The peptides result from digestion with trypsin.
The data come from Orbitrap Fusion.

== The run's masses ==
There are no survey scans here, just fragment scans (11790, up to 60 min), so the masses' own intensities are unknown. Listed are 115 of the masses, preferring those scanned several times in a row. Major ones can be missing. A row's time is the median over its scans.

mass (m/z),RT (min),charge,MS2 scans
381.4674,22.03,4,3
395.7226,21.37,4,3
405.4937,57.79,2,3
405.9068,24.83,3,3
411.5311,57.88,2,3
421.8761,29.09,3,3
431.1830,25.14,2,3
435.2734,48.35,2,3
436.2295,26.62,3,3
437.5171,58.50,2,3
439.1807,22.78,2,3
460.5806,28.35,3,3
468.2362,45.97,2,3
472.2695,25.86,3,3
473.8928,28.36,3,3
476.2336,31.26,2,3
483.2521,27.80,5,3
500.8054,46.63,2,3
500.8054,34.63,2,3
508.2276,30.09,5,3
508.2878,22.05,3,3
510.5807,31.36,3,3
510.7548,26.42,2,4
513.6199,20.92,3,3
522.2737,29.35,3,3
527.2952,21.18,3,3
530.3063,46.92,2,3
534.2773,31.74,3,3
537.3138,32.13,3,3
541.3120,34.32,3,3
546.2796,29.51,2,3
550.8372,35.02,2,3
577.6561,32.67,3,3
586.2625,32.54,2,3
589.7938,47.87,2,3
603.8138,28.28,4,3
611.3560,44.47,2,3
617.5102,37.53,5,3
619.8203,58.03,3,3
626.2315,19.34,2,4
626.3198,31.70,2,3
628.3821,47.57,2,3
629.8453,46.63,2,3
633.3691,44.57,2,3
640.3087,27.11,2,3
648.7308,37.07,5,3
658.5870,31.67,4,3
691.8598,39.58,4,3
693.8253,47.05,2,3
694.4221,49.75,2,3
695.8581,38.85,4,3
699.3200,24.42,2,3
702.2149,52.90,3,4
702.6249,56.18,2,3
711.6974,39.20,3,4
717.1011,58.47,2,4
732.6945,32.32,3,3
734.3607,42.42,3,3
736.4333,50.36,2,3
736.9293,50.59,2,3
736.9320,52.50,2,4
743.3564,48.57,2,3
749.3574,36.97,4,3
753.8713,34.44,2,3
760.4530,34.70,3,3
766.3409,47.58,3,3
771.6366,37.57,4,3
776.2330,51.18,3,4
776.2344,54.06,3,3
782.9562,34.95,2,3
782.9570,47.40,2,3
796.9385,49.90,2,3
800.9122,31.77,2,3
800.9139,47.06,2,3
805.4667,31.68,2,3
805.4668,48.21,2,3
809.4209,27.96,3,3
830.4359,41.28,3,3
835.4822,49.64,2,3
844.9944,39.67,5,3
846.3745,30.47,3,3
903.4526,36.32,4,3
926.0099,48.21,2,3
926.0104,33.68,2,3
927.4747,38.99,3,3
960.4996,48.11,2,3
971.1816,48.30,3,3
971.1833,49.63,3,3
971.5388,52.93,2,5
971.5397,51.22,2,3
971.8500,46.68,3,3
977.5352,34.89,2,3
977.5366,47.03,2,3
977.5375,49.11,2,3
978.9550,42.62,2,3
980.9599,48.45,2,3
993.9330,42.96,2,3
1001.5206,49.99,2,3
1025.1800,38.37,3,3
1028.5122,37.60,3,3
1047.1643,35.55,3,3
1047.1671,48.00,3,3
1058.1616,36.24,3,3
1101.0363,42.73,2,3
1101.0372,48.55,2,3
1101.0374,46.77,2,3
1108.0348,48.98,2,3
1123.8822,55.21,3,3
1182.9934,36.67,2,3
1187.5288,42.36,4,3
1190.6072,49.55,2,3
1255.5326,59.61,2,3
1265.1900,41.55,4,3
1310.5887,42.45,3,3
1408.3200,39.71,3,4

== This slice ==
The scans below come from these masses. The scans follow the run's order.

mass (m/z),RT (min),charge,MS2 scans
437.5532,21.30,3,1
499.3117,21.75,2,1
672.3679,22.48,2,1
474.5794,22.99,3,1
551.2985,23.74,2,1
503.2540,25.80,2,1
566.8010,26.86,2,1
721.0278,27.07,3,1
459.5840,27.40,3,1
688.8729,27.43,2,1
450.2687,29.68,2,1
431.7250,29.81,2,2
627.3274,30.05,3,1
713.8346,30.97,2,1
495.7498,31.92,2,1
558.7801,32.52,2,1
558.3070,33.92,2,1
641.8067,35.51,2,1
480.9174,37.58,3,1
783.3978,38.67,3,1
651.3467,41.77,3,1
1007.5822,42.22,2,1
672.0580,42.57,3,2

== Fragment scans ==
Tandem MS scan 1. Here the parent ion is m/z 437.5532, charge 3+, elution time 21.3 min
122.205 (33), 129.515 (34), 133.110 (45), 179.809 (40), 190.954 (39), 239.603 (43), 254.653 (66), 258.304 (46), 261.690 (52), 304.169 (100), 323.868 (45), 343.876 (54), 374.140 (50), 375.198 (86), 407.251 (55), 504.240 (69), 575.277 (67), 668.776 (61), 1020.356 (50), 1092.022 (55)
Sequence: IRHEAEAEAER, 99%
Peak labels:
mz,ion
304.169,b_5(2+)
375.198,y_3
407.251,b_3
504.240,y_4
575.277,y_5

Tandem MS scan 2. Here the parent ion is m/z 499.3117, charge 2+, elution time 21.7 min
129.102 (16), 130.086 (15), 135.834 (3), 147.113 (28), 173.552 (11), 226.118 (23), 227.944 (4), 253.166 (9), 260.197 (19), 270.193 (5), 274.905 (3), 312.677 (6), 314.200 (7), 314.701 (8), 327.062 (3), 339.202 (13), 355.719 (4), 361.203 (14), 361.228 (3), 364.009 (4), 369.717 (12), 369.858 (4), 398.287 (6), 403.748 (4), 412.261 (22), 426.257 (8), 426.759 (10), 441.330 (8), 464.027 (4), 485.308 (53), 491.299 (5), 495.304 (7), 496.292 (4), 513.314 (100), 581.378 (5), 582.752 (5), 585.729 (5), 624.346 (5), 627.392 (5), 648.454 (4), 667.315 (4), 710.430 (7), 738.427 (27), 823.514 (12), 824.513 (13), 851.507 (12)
Sequence: LRKDPQIK, 95%
Peak labels:
mz,ion
129.102,y_1-H2O
130.086,y_1-NH3
147.113,y_1
226.118,internal PQ
253.166,b_2-NH3
260.197,y_2
270.193,b_2
339.202,internal PQI
361.203,b_6-NH3(2+)
369.717,b_6(2+)
398.287,b_3
426.257,b_7(2+)
485.308,y_4
495.304,b_4-H2O
496.292,b_4-NH3
513.314,b_4
710.430,a_6
738.427,b_6
823.514,a_7
824.513,a_7 13C
851.507,b_7

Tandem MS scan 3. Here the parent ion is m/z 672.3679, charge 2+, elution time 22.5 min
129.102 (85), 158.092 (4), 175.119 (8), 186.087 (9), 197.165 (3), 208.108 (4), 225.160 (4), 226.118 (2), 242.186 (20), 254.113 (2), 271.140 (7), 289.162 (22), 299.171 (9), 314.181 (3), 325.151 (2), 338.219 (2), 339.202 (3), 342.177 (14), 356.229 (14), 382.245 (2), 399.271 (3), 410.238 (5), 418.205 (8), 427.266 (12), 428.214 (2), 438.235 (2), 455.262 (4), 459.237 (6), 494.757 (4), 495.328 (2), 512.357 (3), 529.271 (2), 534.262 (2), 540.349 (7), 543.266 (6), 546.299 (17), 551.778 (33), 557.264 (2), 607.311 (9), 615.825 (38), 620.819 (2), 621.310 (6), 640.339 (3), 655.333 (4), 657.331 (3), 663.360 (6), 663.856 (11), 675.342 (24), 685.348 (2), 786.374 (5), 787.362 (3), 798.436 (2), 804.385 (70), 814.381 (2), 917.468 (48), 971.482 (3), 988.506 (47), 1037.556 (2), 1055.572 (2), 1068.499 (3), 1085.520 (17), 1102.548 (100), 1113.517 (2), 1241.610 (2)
Sequence: LKNAIEEKENR, 99%
Peak labels:
mz,ion
158.092,y_1-NH3
175.119,y_1
186.087,internal NA
225.160,b_2-NH3
242.186,b_2
289.162,y_2
299.171,internal NAI
314.181,internal KNA
338.219,b_3-H2O
339.202,b_3-NH3
356.229,b_3
399.271,a_4
410.238,b_4-NH3
418.205,y_3
427.266,b_4
428.214,internal NAIE
459.237,y_7(2+)
494.757,y_8(2+)
512.357,a_5
529.271,y_4-NH3
540.349,b_5
543.266,y_9-NH3(2+)
546.299,y_4
551.778,y_9(2+)
607.311,y_10-NH3(2+)
615.825,y_10(2+)
657.331,y_5-H2O
663.360,precursor-H2O(2+)
663.856,precursor-NH3(2+)
675.342,y_5
786.374,y_6-H2O
787.362,y_6-NH3
798.436,b_7
804.385,y_6
917.468,y_7
971.482,y_8-NH3
988.506,y_8
1037.556,b_9-H2O
1055.572,b_9
1085.520,y_9-NH3
1102.548,y_9

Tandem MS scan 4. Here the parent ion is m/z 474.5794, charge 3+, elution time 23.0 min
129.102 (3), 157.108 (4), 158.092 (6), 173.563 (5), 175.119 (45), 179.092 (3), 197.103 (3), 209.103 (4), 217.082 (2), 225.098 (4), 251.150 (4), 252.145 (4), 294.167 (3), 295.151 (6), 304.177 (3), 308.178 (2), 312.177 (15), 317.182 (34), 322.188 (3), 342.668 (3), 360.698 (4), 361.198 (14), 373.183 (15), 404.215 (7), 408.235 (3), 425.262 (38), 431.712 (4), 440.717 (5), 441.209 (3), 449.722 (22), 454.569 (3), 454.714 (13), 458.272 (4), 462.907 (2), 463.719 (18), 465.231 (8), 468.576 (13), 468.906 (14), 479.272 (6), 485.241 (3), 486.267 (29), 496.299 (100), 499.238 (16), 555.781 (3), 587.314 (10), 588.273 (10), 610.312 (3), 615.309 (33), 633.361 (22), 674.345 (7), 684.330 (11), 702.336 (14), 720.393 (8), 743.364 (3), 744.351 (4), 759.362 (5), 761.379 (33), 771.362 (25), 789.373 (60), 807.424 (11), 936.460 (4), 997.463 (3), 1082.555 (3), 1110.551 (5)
Sequence: RSELESSHALHR, 99%
Peak labels:
mz,ion
157.108,y_1-H2O
158.092,y_1-NH3
175.119,y_1
197.103,internal SH-CO
209.103,internal HA
217.082,internal SE
225.098,internal SH
251.150,internal LH
294.167,y_2-H2O
295.151,y_2-NH3
312.177,y_2
317.182,y_5(2+)
322.188,internal HAL
342.668,b_6-H2O(2+)
360.698,y_6(2+)
373.183,b_3
404.215,y_7(2+)
408.235,y_3-NH3
425.262,y_3
454.714,b_8-H2O(2+)
458.272,a_4
463.719,b_8(2+)
468.576,precursor-H2O(3+)
468.906,precursor-NH3(3+)
479.272,y_4-NH3
486.267,b_4
496.299,y_4
499.238,b_9(2+)
555.781,b_10(2+)
587.314,a_5
615.309,b_5
633.361,y_5
674.345,a_6
684.330,b_6-H2O
702.336,b_6
720.393,y_6
761.379,a_7
771.362,b_7-H2O
789.373,b_7
807.424,y_7
936.460,y_8
997.463,b_9
1082.555,a_10
1110.551,b_10

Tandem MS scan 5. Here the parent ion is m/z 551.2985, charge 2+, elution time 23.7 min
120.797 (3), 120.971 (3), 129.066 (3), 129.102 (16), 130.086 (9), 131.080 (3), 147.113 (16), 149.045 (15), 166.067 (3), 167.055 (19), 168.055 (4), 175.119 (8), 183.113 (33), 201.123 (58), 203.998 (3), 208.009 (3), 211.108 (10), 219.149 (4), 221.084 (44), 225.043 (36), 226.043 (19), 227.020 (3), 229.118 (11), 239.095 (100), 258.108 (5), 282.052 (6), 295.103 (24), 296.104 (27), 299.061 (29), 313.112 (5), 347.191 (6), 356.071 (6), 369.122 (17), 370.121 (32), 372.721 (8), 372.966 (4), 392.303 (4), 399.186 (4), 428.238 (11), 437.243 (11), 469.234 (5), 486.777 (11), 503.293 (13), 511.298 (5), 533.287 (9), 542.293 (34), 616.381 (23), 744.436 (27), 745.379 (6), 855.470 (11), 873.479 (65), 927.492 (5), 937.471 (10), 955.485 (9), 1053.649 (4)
Sequence: EVEQLRAEK, 98%
Peak labels:
mz,ion
129.102,y_1-H2O
130.086,y_1-NH3
147.113,y_1
201.123,a_2
211.108,b_2-H2O
229.118,b_2
258.108,internal EQ
347.191,y_3
372.721,y_6(2+)
428.238,y_7-H2O(2+)
437.243,y_7(2+)
486.777,y_8(2+)
503.293,y_4
542.293,precursor-H2O(2+)
616.381,y_5
744.436,y_6
855.470,y_7-H2O
873.479,y_7
927.492,a_8
937.471,b_8-H2O
955.485,b_8

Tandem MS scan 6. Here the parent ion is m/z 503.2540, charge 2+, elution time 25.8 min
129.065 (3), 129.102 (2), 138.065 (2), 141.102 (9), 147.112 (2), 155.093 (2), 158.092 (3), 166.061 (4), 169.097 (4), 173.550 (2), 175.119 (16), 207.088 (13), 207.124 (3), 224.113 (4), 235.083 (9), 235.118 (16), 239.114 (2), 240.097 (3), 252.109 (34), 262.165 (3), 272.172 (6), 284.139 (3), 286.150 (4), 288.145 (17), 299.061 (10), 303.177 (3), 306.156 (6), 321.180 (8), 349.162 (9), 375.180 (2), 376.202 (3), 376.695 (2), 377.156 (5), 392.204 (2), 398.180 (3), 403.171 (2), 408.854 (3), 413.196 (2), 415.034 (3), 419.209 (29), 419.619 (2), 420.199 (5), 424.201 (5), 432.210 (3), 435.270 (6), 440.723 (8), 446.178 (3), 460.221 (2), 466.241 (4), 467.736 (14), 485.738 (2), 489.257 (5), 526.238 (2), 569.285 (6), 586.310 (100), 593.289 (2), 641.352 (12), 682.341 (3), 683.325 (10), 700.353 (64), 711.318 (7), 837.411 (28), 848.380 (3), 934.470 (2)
Sequence: APHNPWQR, 99%
Peak labels:
mz,ion
141.102,a_2
158.092,y_1-NH3
169.097,b_2
175.119,y_1
207.124,internal PH-CO
224.113,internal HN-CO
235.118,internal PH
252.109,internal HN
284.139,internal PW
286.150,y_2-NH3
288.145,b_3-H2O
303.177,y_2
306.156,b_3
349.162,internal PHN
392.204,a_4
398.180,internal NPW
403.171,b_4-NH3
419.209,y_6(2+)
420.199,b_4
467.736,y_7(2+)
489.257,y_3
526.238,internal NPWQ
569.285,y_4-NH3
586.310,y_4
683.325,y_5-NH3
700.353,y_5
837.411,y_6
934.470,y_7

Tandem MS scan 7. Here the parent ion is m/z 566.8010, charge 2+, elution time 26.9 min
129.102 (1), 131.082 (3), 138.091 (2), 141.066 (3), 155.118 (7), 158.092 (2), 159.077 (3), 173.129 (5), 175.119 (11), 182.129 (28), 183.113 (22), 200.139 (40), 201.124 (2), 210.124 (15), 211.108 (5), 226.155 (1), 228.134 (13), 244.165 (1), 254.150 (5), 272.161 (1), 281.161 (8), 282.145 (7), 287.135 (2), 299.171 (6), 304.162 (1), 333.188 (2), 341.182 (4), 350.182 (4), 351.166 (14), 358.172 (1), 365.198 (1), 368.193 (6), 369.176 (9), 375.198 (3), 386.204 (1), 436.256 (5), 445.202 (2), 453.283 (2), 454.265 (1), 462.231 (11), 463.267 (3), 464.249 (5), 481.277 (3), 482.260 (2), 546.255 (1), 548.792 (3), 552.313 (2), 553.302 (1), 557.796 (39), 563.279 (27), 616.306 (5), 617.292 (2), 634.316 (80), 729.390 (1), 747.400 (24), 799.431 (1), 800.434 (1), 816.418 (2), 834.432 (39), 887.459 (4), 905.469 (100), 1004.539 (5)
Sequence: QVASIATSAER, 99%
Peak labels:
mz,ion
131.082,internal AS-CO
141.066,internal AS-H2O
158.092,y_1-NH3
159.077,internal AS
173.129,internal SI-CO
175.119,y_1
183.113,internal SI-H2O
200.139,a_2
201.124,internal SI
210.124,b_2-H2O
211.108,b_2-NH3
228.134,b_2
254.150,internal ASI-H2O
272.161,internal ASI
281.161,b_3-H2O
282.145,y_5(2+)
287.135,y_2-NH3
299.171,b_3
304.162,y_2
358.172,y_3-NH3
365.198,y_7-H2O(2+)
368.193,b_4-H2O
369.176,b_4-NH3
375.198,y_3
386.204,b_4
445.202,y_4-NH3
462.231,y_4
481.277,b_5-H2O
482.260,b_5-NH3
546.255,y_5-NH3
552.313,b_6-H2O
553.302,b_6-NH3
557.796,precursor-H2O(2+)
563.279,y_5
616.306,y_6-H2O
617.292,y_6-NH3
634.316,y_6
729.390,y_7-H2O
747.400,y_7
816.418,y_8-H2O
834.432,y_8
887.459,y_9-H2O
905.469,y_9
1004.539,y_10

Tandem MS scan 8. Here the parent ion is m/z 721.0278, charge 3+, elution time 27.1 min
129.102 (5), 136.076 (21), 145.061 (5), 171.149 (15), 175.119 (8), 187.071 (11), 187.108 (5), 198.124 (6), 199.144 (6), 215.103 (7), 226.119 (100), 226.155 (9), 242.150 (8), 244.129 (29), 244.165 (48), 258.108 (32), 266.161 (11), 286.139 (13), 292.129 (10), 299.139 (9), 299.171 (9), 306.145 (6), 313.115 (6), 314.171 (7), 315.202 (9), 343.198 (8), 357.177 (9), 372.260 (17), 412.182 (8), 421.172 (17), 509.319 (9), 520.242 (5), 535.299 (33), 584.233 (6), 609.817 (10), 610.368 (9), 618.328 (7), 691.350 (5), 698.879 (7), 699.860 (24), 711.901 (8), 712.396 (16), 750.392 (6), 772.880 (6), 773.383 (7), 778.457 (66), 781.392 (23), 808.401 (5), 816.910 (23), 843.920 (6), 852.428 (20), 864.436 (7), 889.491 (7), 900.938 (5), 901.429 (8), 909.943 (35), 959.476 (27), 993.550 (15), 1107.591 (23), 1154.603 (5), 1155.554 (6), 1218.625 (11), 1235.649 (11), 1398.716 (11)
Sequence: GSVVDAAYYQNSQPATHKPK, 99%
Peak labels:
mz,ion
129.102,y_1-H2O
136.076,Y immonium
145.061,b_2
171.149,internal VV-CO
187.071,internal DA
187.108,internal SV
199.144,internal VV
215.103,internal VD
226.119,b_3-H2O
226.155,y_2-H2O
244.129,b_3
244.165,y_2
258.108,internal DAA
266.161,internal HK
286.139,internal VDA
292.129,internal YQ
306.145,internal AAY
314.171,internal VVD
315.202,a_4
343.198,b_4
357.177,internal VDAA
372.260,y_3
421.172,internal DAAY
509.319,y_4
535.299,internal PATHK
609.817,y_11-NH3(2+)
610.368,y_5
618.328,y_11(2+)
691.350,y_12-NH3(2+)
699.860,y_12(2+)
772.880,y_13-NH3(2+)
773.383,y_13-NH3(2+) 13C
778.457,y_7
781.392,y_13(2+)
808.401,y_14-NH3(2+)
816.910,y_14(2+)
843.920,y_15-NH3(2+)
852.428,y_15(2+)
889.491,y_8-NH3
900.938,y_16-H2O(2+)
901.429,y_16-NH3(2+)
909.943,y_16(2+)
993.550,y_9
1107.591,y_10
1218.625,y_11-NH3
1235.649,y_11
1398.716,y_12

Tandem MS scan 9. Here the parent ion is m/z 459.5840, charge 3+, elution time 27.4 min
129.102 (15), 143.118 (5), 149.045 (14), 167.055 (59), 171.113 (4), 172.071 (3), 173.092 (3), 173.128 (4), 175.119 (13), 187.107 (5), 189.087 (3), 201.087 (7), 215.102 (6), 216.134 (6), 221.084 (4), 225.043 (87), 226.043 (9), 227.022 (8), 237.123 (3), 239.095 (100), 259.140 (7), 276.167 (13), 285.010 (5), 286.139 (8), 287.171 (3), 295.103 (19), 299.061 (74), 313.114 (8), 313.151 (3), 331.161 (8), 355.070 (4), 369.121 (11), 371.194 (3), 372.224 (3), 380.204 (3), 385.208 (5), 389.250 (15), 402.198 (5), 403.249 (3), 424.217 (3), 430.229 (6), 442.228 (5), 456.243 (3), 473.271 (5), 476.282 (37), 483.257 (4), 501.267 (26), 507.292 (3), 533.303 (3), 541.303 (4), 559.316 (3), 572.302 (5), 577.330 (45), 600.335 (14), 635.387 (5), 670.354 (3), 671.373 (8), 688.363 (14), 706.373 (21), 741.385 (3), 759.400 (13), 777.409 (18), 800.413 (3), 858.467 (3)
Sequence: SKDVAVAETSLTR, 99%
Peak labels:
mz,ion
175.119,y_1
216.134,b_2
259.140,y_2-NH3
276.167,y_2
286.139,internal DVA
313.151,b_3-H2O
331.161,b_3
371.194,internal AVAE
372.224,y_3-NH3
380.204,y_7-H2O(2+)
385.208,internal DVAV
389.250,y_3
430.229,b_4
442.228,b_9-H2O(2+)
473.271,a_5
476.282,y_4
483.257,b_5-H2O
501.267,b_5
559.316,y_5-H2O
572.302,y_11-H2O(2+)
577.330,y_5
600.335,b_6
671.373,b_7
688.363,y_6-H2O
706.373,y_6
759.400,y_7-H2O
777.409,y_7
800.413,b_8
858.467,y_8-H2O

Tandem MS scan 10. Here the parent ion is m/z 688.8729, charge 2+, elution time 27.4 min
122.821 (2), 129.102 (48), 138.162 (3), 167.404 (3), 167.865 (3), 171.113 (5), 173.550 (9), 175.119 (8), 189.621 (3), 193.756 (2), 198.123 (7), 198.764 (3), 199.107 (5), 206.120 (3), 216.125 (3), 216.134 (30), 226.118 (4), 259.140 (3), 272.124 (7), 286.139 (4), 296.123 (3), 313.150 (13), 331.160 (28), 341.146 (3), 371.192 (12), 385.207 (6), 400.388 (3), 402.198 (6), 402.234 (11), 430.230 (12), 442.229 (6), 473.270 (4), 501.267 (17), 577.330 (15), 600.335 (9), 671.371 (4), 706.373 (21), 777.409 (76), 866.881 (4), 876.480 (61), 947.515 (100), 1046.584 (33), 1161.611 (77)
The same neutral mass as scan 9, at another charge and at about the same time. Recurring here: that scan's b_4, b_5, b_6, b_7, y_1, y_5, y_6 and y_7.
Sequence: SKDVAVAETSLTR, 99%
Peak labels:
mz,ion
171.113,internal VA
175.119,y_1
198.123,b_2-H2O
199.107,b_2-NH3
216.134,b_2
259.140,y_2-NH3
286.139,internal DVA
313.150,b_3-H2O
331.160,b_3
371.192,internal AVAE
385.207,internal DVAV
402.234,a_4
430.230,b_4
442.229,b_9-H2O(2+)
473.270,a_5
501.267,b_5
577.330,y_5
600.335,b_6
671.371,b_7
706.373,y_6
777.409,y_7
876.480,y_8
947.515,y_9
1046.584,y_10
1161.611,y_11

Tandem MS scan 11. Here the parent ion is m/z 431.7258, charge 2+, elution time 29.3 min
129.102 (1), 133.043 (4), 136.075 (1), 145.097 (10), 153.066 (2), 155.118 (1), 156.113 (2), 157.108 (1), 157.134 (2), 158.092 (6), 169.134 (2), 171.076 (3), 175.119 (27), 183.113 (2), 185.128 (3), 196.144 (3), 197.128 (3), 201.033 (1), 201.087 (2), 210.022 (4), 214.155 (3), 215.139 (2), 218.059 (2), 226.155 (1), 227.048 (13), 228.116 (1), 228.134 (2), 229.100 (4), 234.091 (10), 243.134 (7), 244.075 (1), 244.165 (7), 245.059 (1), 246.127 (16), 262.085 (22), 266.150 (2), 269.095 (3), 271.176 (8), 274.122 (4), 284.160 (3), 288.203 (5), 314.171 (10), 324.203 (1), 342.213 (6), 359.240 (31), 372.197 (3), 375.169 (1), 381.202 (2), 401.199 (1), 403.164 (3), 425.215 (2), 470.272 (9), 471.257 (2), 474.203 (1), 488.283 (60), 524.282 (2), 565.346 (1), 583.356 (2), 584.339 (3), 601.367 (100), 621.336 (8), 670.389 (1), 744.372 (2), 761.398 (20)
Sequence: TC[Carbamidomethyl]LEALR, 95%
Peak labels:
mz,ion
133.043,C(cam) immonium
157.108,y_1-H2O
157.134,internal AL-CO
158.092,y_1-NH3
175.119,y_1
185.128,internal AL
201.087,internal EA
215.139,internal LE-CO
234.091,a_2
243.134,internal LE
244.075,b_2-H2O
246.127,internal C[Carbamidomethyl]L-CO
262.085,b_2
271.176,y_2-NH3
274.122,internal C[Carbamidomethyl]L
288.203,y_2
314.171,internal LEA
342.213,y_3-NH3
359.240,y_3
372.197,y_6-H2O(2+)
375.169,b_3
381.202,y_6(2+)
403.164,internal C[Carbamidomethyl]LE
470.272,y_4-H2O
471.257,y_4-NH3
474.203,internal C[Carbamidomethyl]LEA
488.283,y_4
583.356,y_5-H2O
584.339,y_5-NH3
601.367,y_5
744.372,y_6-NH3
761.398,y_6

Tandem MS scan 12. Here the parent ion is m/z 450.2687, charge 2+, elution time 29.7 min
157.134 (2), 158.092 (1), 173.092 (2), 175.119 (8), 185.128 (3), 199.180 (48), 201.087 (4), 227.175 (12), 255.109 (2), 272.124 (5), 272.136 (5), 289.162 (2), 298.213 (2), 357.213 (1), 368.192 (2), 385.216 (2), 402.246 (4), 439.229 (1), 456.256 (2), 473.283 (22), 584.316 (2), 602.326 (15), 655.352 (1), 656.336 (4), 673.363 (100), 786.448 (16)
Sequence: IIAEALNR, 99%
Peak labels:
mz,ion
157.134,internal IA-CO
158.092,y_1-NH3
173.092,internal AE-CO
175.119,y_1
185.128,internal IA
199.180,a_2
201.087,internal AE
227.175,b_2
272.124,internal AEA
272.136,y_2-NH3
289.162,y_2
298.213,b_3
385.216,y_3-NH3
402.246,y_3
456.256,y_4-NH3
473.283,y_4
584.316,y_5-H2O
602.326,y_5
655.352,y_6-H2O
656.336,y_6-NH3
673.363,y_6
786.448,y_7

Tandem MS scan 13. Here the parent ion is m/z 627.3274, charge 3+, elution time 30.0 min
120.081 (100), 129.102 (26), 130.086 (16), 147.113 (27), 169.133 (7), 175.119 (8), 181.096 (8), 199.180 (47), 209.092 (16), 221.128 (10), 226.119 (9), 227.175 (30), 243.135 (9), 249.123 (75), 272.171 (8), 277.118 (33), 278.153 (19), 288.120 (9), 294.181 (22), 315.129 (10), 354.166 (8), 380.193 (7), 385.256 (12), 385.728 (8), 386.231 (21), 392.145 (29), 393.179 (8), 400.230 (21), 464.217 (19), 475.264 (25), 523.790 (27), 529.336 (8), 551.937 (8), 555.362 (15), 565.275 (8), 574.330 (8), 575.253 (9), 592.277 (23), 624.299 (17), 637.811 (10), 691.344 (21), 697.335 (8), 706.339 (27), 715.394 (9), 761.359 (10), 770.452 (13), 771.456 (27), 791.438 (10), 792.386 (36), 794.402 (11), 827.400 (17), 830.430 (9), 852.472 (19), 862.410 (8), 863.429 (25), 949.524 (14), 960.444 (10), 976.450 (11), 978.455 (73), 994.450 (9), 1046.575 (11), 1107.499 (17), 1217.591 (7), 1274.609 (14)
Sequence: ILLEHGAGINTHSNEFK, 99%
Peak labels:
mz,ion
120.081,F immonium
129.102,y_1-H2O
130.086,y_1-NH3
147.113,y_1
199.180,a_2
227.175,b_2
294.181,y_2
380.193,internal LEH
551.937,y_15(3+)
624.299,y_5
637.811,y_12(2+)
697.335,y_13-H2O(2+)
706.339,y_13(2+)
761.359,y_6
791.438,b_8
827.400,y_15(2+)
862.410,y_7
976.450,y_8
1217.591,y_11
1274.609,y_12

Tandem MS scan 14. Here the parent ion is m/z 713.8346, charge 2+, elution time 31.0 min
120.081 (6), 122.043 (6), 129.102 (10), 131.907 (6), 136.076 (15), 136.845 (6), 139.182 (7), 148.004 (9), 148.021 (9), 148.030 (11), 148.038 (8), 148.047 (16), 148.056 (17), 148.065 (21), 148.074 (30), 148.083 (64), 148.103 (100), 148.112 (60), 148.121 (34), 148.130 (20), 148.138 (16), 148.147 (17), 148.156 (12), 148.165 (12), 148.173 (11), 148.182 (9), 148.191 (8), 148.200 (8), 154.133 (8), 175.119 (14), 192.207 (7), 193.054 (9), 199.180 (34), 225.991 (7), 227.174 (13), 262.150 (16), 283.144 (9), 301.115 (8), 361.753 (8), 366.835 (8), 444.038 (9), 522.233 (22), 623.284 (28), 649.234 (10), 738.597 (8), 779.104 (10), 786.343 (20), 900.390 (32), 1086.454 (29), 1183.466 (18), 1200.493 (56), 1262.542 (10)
Sequence: ILNGENYTMESR, 99%
Peak labels:
mz,ion
136.076,Y immonium
175.119,y_1
199.180,a_2
227.174,b_2
262.150,y_2
301.115,internal NGE
522.233,y_4
623.284,y_5
786.343,y_6
900.390,y_7
1086.454,y_9
1183.466,y_10-NH3
1200.493,y_10

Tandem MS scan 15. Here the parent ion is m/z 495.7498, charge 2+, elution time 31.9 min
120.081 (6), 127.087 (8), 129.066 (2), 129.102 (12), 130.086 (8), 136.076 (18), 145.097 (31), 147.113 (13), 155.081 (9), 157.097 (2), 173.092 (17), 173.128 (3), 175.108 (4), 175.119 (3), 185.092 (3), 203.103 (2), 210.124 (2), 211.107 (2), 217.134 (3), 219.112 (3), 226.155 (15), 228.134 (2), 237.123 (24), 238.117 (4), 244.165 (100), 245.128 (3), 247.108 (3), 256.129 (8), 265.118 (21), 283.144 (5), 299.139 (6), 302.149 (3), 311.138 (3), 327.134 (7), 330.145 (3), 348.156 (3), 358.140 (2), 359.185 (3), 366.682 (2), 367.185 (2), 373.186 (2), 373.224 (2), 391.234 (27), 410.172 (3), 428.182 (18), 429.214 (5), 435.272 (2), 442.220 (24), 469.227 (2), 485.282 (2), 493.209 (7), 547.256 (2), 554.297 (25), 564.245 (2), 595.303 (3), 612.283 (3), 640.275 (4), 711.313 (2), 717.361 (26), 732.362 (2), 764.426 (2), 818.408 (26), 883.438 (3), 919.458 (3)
Sequence: ATTYYFPK, 99%
Peak labels:
mz,ion
120.081,F immonium
129.102,y_1-H2O
130.086,y_1-NH3
136.076,Y immonium
145.097,a_2
147.113,y_1
155.081,b_2-H2O
173.092,b_2
175.108,internal TT-CO
185.092,internal TT-H2O
203.103,internal TT
217.134,internal FP-CO
226.155,y_2-H2O
237.123,internal TY-CO
244.165,y_2
245.128,internal FP
247.108,internal TY-H2O
256.129,b_3-H2O
265.118,internal TY
283.144,internal YF-CO
299.139,internal YY-CO
311.138,internal YF
327.134,internal YY
359.185,y_5(2+)
373.224,y_3-H2O
391.234,y_3
410.172,internal TYY-H2O
428.182,internal TYY
554.297,y_4
717.361,y_5
818.408,y_6
919.458,y_7

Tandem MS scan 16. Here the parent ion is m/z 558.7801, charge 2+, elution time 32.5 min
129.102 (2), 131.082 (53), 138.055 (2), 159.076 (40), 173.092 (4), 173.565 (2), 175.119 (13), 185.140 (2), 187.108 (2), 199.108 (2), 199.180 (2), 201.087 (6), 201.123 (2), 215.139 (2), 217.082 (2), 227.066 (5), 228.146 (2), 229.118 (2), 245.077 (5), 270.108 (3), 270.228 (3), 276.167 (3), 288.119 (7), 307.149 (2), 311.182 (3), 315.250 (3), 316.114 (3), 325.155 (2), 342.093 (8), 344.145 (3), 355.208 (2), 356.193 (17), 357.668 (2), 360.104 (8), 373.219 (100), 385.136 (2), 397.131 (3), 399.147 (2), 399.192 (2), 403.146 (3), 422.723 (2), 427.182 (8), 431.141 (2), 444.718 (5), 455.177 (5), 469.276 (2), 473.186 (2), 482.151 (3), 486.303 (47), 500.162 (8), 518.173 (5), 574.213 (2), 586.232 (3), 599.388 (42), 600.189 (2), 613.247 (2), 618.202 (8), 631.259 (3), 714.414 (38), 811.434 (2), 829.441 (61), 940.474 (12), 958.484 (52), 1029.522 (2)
Sequence: SAEDDLLPTR, 99%
Peak labels:
mz,ion
131.082,a_2
159.076,b_2
173.092,internal AE-CO
175.119,y_1
199.108,internal PT
201.087,internal AE
201.123,internal DL-CO
217.082,internal ED-CO
227.066,internal ED-H2O
229.118,internal DL
245.077,internal ED
270.108,b_3-H2O
276.167,y_2
288.119,b_3
316.114,internal AED
342.093,internal EDD-H2O
344.145,internal DDL
355.208,y_3-H2O
356.193,y_3-NH3
360.104,internal EDD
373.219,y_3
385.136,b_4-H2O
403.146,b_4
431.141,internal AEDD
469.276,y_4-NH3
473.186,internal EDDL
486.303,y_4
500.162,b_5-H2O
518.173,b_5
599.388,y_5
613.247,b_6-H2O
631.259,b_6
714.414,y_6
811.434,y_7-H2O
829.441,y_7
940.474,y_8-H2O
958.484,y_8
1029.522,y_9

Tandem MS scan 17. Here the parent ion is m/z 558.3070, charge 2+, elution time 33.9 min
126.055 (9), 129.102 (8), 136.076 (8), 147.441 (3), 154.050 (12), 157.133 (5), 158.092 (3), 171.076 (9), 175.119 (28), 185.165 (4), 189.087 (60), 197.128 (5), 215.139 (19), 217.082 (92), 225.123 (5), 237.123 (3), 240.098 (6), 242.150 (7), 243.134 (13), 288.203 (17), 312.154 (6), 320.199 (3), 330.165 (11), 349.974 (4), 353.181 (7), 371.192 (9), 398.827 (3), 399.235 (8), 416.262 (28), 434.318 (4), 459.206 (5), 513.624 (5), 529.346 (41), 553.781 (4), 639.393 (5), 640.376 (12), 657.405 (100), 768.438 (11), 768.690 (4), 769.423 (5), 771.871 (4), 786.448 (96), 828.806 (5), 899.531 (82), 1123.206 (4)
Sequence: SELEQLQLR, 99%
Peak labels:
mz,ion
158.092,y_1-NH3
175.119,y_1
189.087,a_2
215.139,internal EL-CO
217.082,b_2
225.123,internal EL-H2O
242.150,internal QL
243.134,internal EL
288.203,y_2
312.154,b_3-H2O
330.165,b_3
353.181,internal LEQ-H2O
371.192,internal LEQ
399.235,y_3-NH3
416.262,y_3
459.206,b_4
529.346,y_4
640.376,y_5-NH3
657.405,y_5
768.438,y_6-H2O
769.423,y_6-NH3
786.448,y_6
899.531,y_7

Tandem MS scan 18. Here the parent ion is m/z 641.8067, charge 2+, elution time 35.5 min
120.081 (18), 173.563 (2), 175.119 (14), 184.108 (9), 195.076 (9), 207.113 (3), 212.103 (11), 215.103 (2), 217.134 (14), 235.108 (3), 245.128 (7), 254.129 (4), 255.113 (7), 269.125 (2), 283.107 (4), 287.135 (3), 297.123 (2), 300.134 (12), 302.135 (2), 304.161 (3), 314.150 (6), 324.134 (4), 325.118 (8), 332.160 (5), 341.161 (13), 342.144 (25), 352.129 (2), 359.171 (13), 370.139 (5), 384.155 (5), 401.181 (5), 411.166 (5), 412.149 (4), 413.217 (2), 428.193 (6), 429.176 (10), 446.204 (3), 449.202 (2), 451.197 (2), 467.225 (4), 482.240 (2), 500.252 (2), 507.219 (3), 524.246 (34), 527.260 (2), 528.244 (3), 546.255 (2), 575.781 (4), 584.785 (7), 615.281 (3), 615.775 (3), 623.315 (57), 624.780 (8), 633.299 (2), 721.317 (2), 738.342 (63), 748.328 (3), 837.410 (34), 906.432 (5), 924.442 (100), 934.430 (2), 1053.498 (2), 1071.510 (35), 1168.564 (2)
Sequence: NPFSVDVGYER, 99%
Peak labels:
mz,ion
120.081,F immonium
175.119,y_1
184.108,a_2
195.076,b_2-NH3
207.113,internal FS-CO
212.103,b_2
215.103,internal VD
217.134,internal PF-CO
235.108,internal FS
245.128,internal PF
287.135,y_2-NH3
302.135,internal SVD
304.161,y_2
314.150,internal PFS-H2O
332.160,internal PFS
341.161,b_3-H2O
342.144,b_3-NH3
359.171,b_3
428.193,b_4-H2O
429.176,b_4-NH3
446.204,b_4
449.202,internal FSVD
467.225,y_3
507.219,y_4-NH3
524.246,y_4
527.260,b_5-H2O
528.244,b_5-NH3
546.255,internal PFSVD
575.781,y_10-H2O(2+)
584.785,y_10(2+)
623.315,y_5
633.299,precursor-NH3(2+)
721.317,y_6-NH3
738.342,y_6
837.410,y_7
906.432,y_8-H2O
924.442,y_8
1053.498,y_9-H2O
1071.510,y_9
1168.564,y_10

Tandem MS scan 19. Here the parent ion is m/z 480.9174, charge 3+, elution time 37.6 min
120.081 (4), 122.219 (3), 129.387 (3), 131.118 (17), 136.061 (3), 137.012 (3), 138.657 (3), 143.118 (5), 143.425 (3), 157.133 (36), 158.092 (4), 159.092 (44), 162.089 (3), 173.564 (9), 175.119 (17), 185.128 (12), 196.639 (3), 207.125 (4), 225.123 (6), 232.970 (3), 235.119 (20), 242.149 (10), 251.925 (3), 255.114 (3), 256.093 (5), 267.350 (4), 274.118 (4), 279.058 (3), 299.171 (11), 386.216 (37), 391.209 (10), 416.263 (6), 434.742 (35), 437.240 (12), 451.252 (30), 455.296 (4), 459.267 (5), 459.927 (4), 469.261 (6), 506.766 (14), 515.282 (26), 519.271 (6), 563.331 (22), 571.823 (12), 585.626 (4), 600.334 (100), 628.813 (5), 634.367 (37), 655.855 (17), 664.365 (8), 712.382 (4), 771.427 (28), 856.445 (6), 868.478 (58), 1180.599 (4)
Sequence: LASDWPHAFGLAR, 99%
Peak labels:
mz,ion
120.081,F immonium
157.133,a_2
158.092,y_1-NH3
159.092,W immonium
175.119,y_1
185.128,b_2
207.125,internal PH-CO
235.119,internal PH
242.149,internal GLA
386.216,y_7(2+)
416.263,y_4
434.742,y_8(2+)
519.271,y_9-NH3(2+)
563.331,y_5
628.813,y_11(2+)
634.367,y_6
771.427,y_7
868.478,y_8

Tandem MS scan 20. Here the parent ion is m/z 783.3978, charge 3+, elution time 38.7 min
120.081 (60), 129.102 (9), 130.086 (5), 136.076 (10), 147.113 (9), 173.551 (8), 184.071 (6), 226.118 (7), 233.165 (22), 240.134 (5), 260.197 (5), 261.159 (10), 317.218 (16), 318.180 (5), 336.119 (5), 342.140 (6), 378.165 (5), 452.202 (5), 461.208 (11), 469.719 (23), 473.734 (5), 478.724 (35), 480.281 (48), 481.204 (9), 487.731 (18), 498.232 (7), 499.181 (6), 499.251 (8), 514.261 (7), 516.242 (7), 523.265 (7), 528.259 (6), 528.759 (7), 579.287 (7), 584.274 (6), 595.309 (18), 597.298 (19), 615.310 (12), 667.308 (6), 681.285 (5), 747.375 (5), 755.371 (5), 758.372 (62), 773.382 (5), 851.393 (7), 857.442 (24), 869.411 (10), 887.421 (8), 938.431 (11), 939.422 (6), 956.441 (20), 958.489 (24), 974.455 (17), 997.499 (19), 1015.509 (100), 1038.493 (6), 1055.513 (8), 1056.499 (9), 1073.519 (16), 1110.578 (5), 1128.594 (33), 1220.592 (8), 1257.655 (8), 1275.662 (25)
Sequence: EGSNKVGTNSVFLGTVYDYGIK, 99%
Peak labels:
mz,ion
120.081,F immonium
129.102,y_1-H2O
130.086,y_1-NH3
136.076,Y immonium
147.113,y_1
233.165,internal FL-CO
260.197,y_2
261.159,internal FL
317.218,y_3
318.180,internal FLG
336.119,internal DYG
378.165,internal VYD
478.724,b_10-H2O(2+)
480.281,y_4
487.731,b_10(2+)
498.232,b_5-H2O
499.181,internal YDYG
499.251,y_9-H2O(2+)
516.242,b_5
528.259,b_11-H2O(2+)
528.759,b_11-H2O(2+) 13C
595.309,y_5
597.298,b_6-H2O
615.310,b_6
755.371,b_8-H2O
758.372,y_6
773.382,b_8
857.442,y_7
869.411,b_9-H2O
887.421,b_9
956.441,b_10-H2O
958.489,y_8
974.455,b_10
997.499,y_9-H2O
1015.509,y_9
1055.513,b_11-H2O
1056.499,b_11-NH3
1073.519,b_11
1110.578,y_10-H2O
1128.594,y_10
1220.592,b_12
1257.655,y_11-H2O
1275.662,y_11

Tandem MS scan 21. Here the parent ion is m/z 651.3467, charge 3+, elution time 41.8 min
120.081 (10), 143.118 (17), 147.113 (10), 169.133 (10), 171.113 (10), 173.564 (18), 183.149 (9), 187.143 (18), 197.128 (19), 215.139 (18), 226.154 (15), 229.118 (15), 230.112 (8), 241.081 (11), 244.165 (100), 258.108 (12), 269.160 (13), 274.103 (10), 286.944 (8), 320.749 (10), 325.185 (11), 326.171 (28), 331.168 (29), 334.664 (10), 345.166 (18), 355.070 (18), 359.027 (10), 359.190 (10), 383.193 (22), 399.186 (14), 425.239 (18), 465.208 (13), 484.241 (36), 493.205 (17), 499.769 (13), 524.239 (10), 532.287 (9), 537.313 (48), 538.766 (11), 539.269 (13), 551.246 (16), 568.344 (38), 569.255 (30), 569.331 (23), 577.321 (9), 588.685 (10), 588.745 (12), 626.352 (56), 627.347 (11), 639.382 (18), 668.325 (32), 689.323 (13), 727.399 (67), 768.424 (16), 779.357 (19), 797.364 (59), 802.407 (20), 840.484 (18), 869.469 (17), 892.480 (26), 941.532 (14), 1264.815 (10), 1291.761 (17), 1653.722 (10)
Sequence: QEDPVVEITTITGPIDPK, 99%
Peak labels:
mz,ion
147.113,y_1
226.154,y_2-H2O
230.112,a_2
241.081,b_2-NH3
244.165,y_2
258.108,b_2
326.171,internal PID
359.190,y_3
383.193,internal GPID
425.239,internal PVVE
551.246,b_5-H2O
569.255,b_5
569.331,y_5
626.352,y_6
668.325,b_6
727.399,y_7
779.357,b_7-H2O
797.364,b_7
840.484,y_8
941.532,y_9
Probable co-eluting peptide: VAPEEHPVLLTEAPLNPK/3 at m/z 652.03, with b_2 171.113, y_5 568.344, y_6 639.382, y_7 768.424, y_8 869.469, y_12 1291.761

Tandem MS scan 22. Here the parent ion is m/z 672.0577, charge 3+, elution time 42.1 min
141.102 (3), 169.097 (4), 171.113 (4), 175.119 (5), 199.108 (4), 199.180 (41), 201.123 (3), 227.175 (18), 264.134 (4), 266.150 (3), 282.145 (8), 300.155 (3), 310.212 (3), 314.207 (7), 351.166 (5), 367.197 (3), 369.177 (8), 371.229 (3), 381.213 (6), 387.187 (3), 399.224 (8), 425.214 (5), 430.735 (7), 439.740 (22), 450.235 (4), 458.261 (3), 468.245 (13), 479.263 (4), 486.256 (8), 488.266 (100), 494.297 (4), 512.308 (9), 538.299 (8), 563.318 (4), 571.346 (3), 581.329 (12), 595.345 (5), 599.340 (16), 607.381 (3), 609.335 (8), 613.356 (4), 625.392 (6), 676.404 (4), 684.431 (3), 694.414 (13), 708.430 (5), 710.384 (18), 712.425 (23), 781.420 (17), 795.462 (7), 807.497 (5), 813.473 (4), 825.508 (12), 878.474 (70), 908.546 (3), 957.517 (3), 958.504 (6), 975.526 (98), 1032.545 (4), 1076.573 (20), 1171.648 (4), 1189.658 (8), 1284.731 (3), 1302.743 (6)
Sequence: IISPTTVLLTPPATALSYR, 99%
Peak labels:
mz,ion
141.102,internal PA-CO
169.097,internal PA
171.113,internal PT-CO
175.119,y_1
199.108,internal PT
199.180,a_2
201.123,internal IS
227.175,b_2
266.150,internal PPA
282.145,internal PTT-H2O
300.155,internal PTT
314.207,b_3
367.197,internal TPPA
387.187,internal SPTT
399.224,internal ISPT
425.214,y_3
430.735,y_8-H2O(2+)
439.740,y_8(2+)
479.263,y_9-H2O(2+)
488.266,y_9(2+)
494.297,b_5-H2O
512.308,b_5
538.299,y_4
595.345,b_6-H2O
609.335,y_5
613.356,b_6
625.392,internal PTTVLL
684.431,a_7
694.414,b_7-H2O
710.384,y_6
712.425,b_7
781.420,y_7
807.497,b_8-H2O
825.508,b_8
878.474,y_8
957.517,y_9-H2O
958.504,y_9-NH3
975.526,y_9
1076.573,y_10
1171.648,y_11-H2O
1189.658,y_11
1284.731,y_12-H2O
1302.743,y_12

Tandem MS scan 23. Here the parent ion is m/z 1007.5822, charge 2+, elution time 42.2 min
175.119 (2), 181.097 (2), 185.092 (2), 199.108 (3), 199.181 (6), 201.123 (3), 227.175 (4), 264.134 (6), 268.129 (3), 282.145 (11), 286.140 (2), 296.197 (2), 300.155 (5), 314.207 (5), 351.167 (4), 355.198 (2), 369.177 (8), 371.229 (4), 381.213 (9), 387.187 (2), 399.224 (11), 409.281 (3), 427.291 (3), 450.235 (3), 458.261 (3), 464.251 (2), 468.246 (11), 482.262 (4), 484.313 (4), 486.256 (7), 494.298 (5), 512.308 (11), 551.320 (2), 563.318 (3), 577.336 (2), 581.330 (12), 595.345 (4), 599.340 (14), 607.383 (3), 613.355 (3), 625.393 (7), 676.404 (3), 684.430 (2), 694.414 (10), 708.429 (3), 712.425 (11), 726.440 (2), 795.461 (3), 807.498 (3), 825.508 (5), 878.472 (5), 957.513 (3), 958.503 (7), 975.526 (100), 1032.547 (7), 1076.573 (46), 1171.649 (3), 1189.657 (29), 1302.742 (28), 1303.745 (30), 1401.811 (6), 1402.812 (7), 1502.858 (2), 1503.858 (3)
Same neutral mass as scan 22, in a different charge state and at about the same time. Shared peaks include scan 22's b_7, b_8, y_1, y_8, y_9, y_10, y_11 and y_12.
Sequence: IISPTTVLLTPPATALSYR, 99%
Peak labels:
mz,ion
175.119,y_1
181.097,internal PT-H2O
185.092,internal SP
199.108,internal PT
199.181,a_2
201.123,internal IS
227.175,b_2
268.129,internal SPT-H2O
282.145,internal PTT-H2O
286.140,internal SPT
296.197,b_3-H2O
300.155,internal PTT
314.207,b_3
387.187,internal SPTT
399.224,internal ISPT
427.291,internal TVLL
484.313,a_5
494.298,b_5-H2O
512.308,b_5
551.320,internal PPATAL
595.345,b_6-H2O
613.355,b_6
625.393,internal PTTVLL
684.430,a_7
694.414,b_7-H2O
712.425,b_7
807.498,b_8-H2O
825.508,b_8
878.472,y_8
957.513,y_9-H2O
958.503,y_9-NH3
975.526,y_9
1076.573,y_10
1171.649,y_11-H2O
1189.657,y_11
1302.742,y_12
1303.745,y_12 13C
1401.811,y_13
1402.812,y_13 13C
1502.858,y_14
1503.858,y_14 13C

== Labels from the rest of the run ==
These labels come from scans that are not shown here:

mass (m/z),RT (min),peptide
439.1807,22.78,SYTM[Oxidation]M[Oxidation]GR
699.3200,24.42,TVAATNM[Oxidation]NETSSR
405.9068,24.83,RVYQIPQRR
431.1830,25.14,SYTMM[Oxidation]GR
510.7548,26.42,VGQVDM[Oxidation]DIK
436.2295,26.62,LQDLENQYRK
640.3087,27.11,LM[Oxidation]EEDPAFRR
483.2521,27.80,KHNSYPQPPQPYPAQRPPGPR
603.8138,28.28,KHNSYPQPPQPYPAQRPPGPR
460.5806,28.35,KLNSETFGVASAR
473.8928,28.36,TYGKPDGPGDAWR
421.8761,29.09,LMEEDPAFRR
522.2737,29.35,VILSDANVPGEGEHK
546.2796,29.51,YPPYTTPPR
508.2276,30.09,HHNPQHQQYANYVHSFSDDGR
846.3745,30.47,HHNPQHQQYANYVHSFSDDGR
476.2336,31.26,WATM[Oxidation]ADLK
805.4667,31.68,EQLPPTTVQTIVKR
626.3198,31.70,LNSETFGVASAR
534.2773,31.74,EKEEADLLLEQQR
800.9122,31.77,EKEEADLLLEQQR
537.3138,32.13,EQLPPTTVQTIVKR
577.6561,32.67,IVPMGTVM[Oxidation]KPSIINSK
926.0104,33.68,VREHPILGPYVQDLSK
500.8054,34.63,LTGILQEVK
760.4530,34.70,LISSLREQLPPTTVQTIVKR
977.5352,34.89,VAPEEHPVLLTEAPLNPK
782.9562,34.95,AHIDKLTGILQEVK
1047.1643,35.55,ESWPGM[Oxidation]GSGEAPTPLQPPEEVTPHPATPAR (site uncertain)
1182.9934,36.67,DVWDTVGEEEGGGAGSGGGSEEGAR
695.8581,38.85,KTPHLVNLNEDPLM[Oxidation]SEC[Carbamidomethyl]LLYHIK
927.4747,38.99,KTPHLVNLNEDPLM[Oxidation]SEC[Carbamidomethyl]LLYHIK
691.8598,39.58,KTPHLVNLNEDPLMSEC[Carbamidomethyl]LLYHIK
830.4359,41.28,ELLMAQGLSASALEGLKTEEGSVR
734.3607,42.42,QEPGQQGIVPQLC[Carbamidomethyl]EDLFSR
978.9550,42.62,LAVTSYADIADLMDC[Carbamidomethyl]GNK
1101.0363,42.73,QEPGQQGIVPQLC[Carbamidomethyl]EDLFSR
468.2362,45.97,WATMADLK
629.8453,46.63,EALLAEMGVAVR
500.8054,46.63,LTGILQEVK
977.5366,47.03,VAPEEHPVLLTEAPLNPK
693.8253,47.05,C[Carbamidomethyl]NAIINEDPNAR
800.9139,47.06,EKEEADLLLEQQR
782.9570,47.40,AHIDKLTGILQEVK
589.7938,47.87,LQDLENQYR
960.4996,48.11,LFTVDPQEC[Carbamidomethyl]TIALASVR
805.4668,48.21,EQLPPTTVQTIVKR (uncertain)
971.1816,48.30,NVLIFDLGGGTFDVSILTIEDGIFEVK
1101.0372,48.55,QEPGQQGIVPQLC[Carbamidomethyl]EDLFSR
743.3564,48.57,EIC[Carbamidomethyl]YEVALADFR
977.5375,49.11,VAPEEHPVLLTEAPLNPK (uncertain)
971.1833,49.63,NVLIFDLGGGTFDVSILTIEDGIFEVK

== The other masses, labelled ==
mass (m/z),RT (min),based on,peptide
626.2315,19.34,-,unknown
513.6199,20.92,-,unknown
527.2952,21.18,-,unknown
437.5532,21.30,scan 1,IRHEAEAEAER
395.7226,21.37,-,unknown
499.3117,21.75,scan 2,LRKDPQIK
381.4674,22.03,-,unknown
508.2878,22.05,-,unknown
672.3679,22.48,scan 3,LKNAIEEKENR
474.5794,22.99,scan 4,RSELESSHALHR
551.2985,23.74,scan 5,EVEQLRAEK
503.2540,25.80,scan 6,APHNPWQR
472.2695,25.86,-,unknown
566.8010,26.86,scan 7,QVASIATSAER
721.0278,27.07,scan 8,GSVVDAAYYQNSQPATHKPK
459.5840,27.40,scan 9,SKDVAVAETSLTR
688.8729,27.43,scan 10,SKDVAVAETSLTR
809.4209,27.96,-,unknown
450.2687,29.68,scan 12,IIAEALNR
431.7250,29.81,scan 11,TC[Carbamidomethyl]LEALR
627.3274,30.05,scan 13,ILLEHGAGINTHSNEFK
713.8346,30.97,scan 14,ILNGENYTMESR
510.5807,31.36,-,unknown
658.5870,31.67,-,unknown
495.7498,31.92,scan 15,ATTYYFPK
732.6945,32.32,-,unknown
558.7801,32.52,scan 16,SAEDDLLPTR
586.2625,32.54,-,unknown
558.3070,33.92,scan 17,SELEQLQLR
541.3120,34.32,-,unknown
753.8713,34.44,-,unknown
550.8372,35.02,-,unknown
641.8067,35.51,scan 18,NPFSVDVGYER
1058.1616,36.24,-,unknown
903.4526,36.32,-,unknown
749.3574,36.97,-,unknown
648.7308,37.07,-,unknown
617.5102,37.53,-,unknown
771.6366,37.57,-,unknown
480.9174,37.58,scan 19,LASDWPHAFGLAR
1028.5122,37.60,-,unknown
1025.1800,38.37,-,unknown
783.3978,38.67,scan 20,EGSNKVGTNSVFLGTVYDYGIK
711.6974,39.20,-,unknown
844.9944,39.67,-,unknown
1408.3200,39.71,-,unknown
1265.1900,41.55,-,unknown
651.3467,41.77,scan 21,QEDPVVEITTITGPIDPK
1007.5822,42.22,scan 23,IISPTTVLLTPPATALSYR
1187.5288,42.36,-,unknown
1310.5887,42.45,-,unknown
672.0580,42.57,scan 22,IISPTTVLLTPPATALSYR
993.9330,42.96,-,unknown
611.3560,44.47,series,"likely a PEG-type polymer or detergent, in a series with steps of C2H4O"
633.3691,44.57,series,"likely a PEG-type polymer or detergent, in a series with steps of C2H4O"
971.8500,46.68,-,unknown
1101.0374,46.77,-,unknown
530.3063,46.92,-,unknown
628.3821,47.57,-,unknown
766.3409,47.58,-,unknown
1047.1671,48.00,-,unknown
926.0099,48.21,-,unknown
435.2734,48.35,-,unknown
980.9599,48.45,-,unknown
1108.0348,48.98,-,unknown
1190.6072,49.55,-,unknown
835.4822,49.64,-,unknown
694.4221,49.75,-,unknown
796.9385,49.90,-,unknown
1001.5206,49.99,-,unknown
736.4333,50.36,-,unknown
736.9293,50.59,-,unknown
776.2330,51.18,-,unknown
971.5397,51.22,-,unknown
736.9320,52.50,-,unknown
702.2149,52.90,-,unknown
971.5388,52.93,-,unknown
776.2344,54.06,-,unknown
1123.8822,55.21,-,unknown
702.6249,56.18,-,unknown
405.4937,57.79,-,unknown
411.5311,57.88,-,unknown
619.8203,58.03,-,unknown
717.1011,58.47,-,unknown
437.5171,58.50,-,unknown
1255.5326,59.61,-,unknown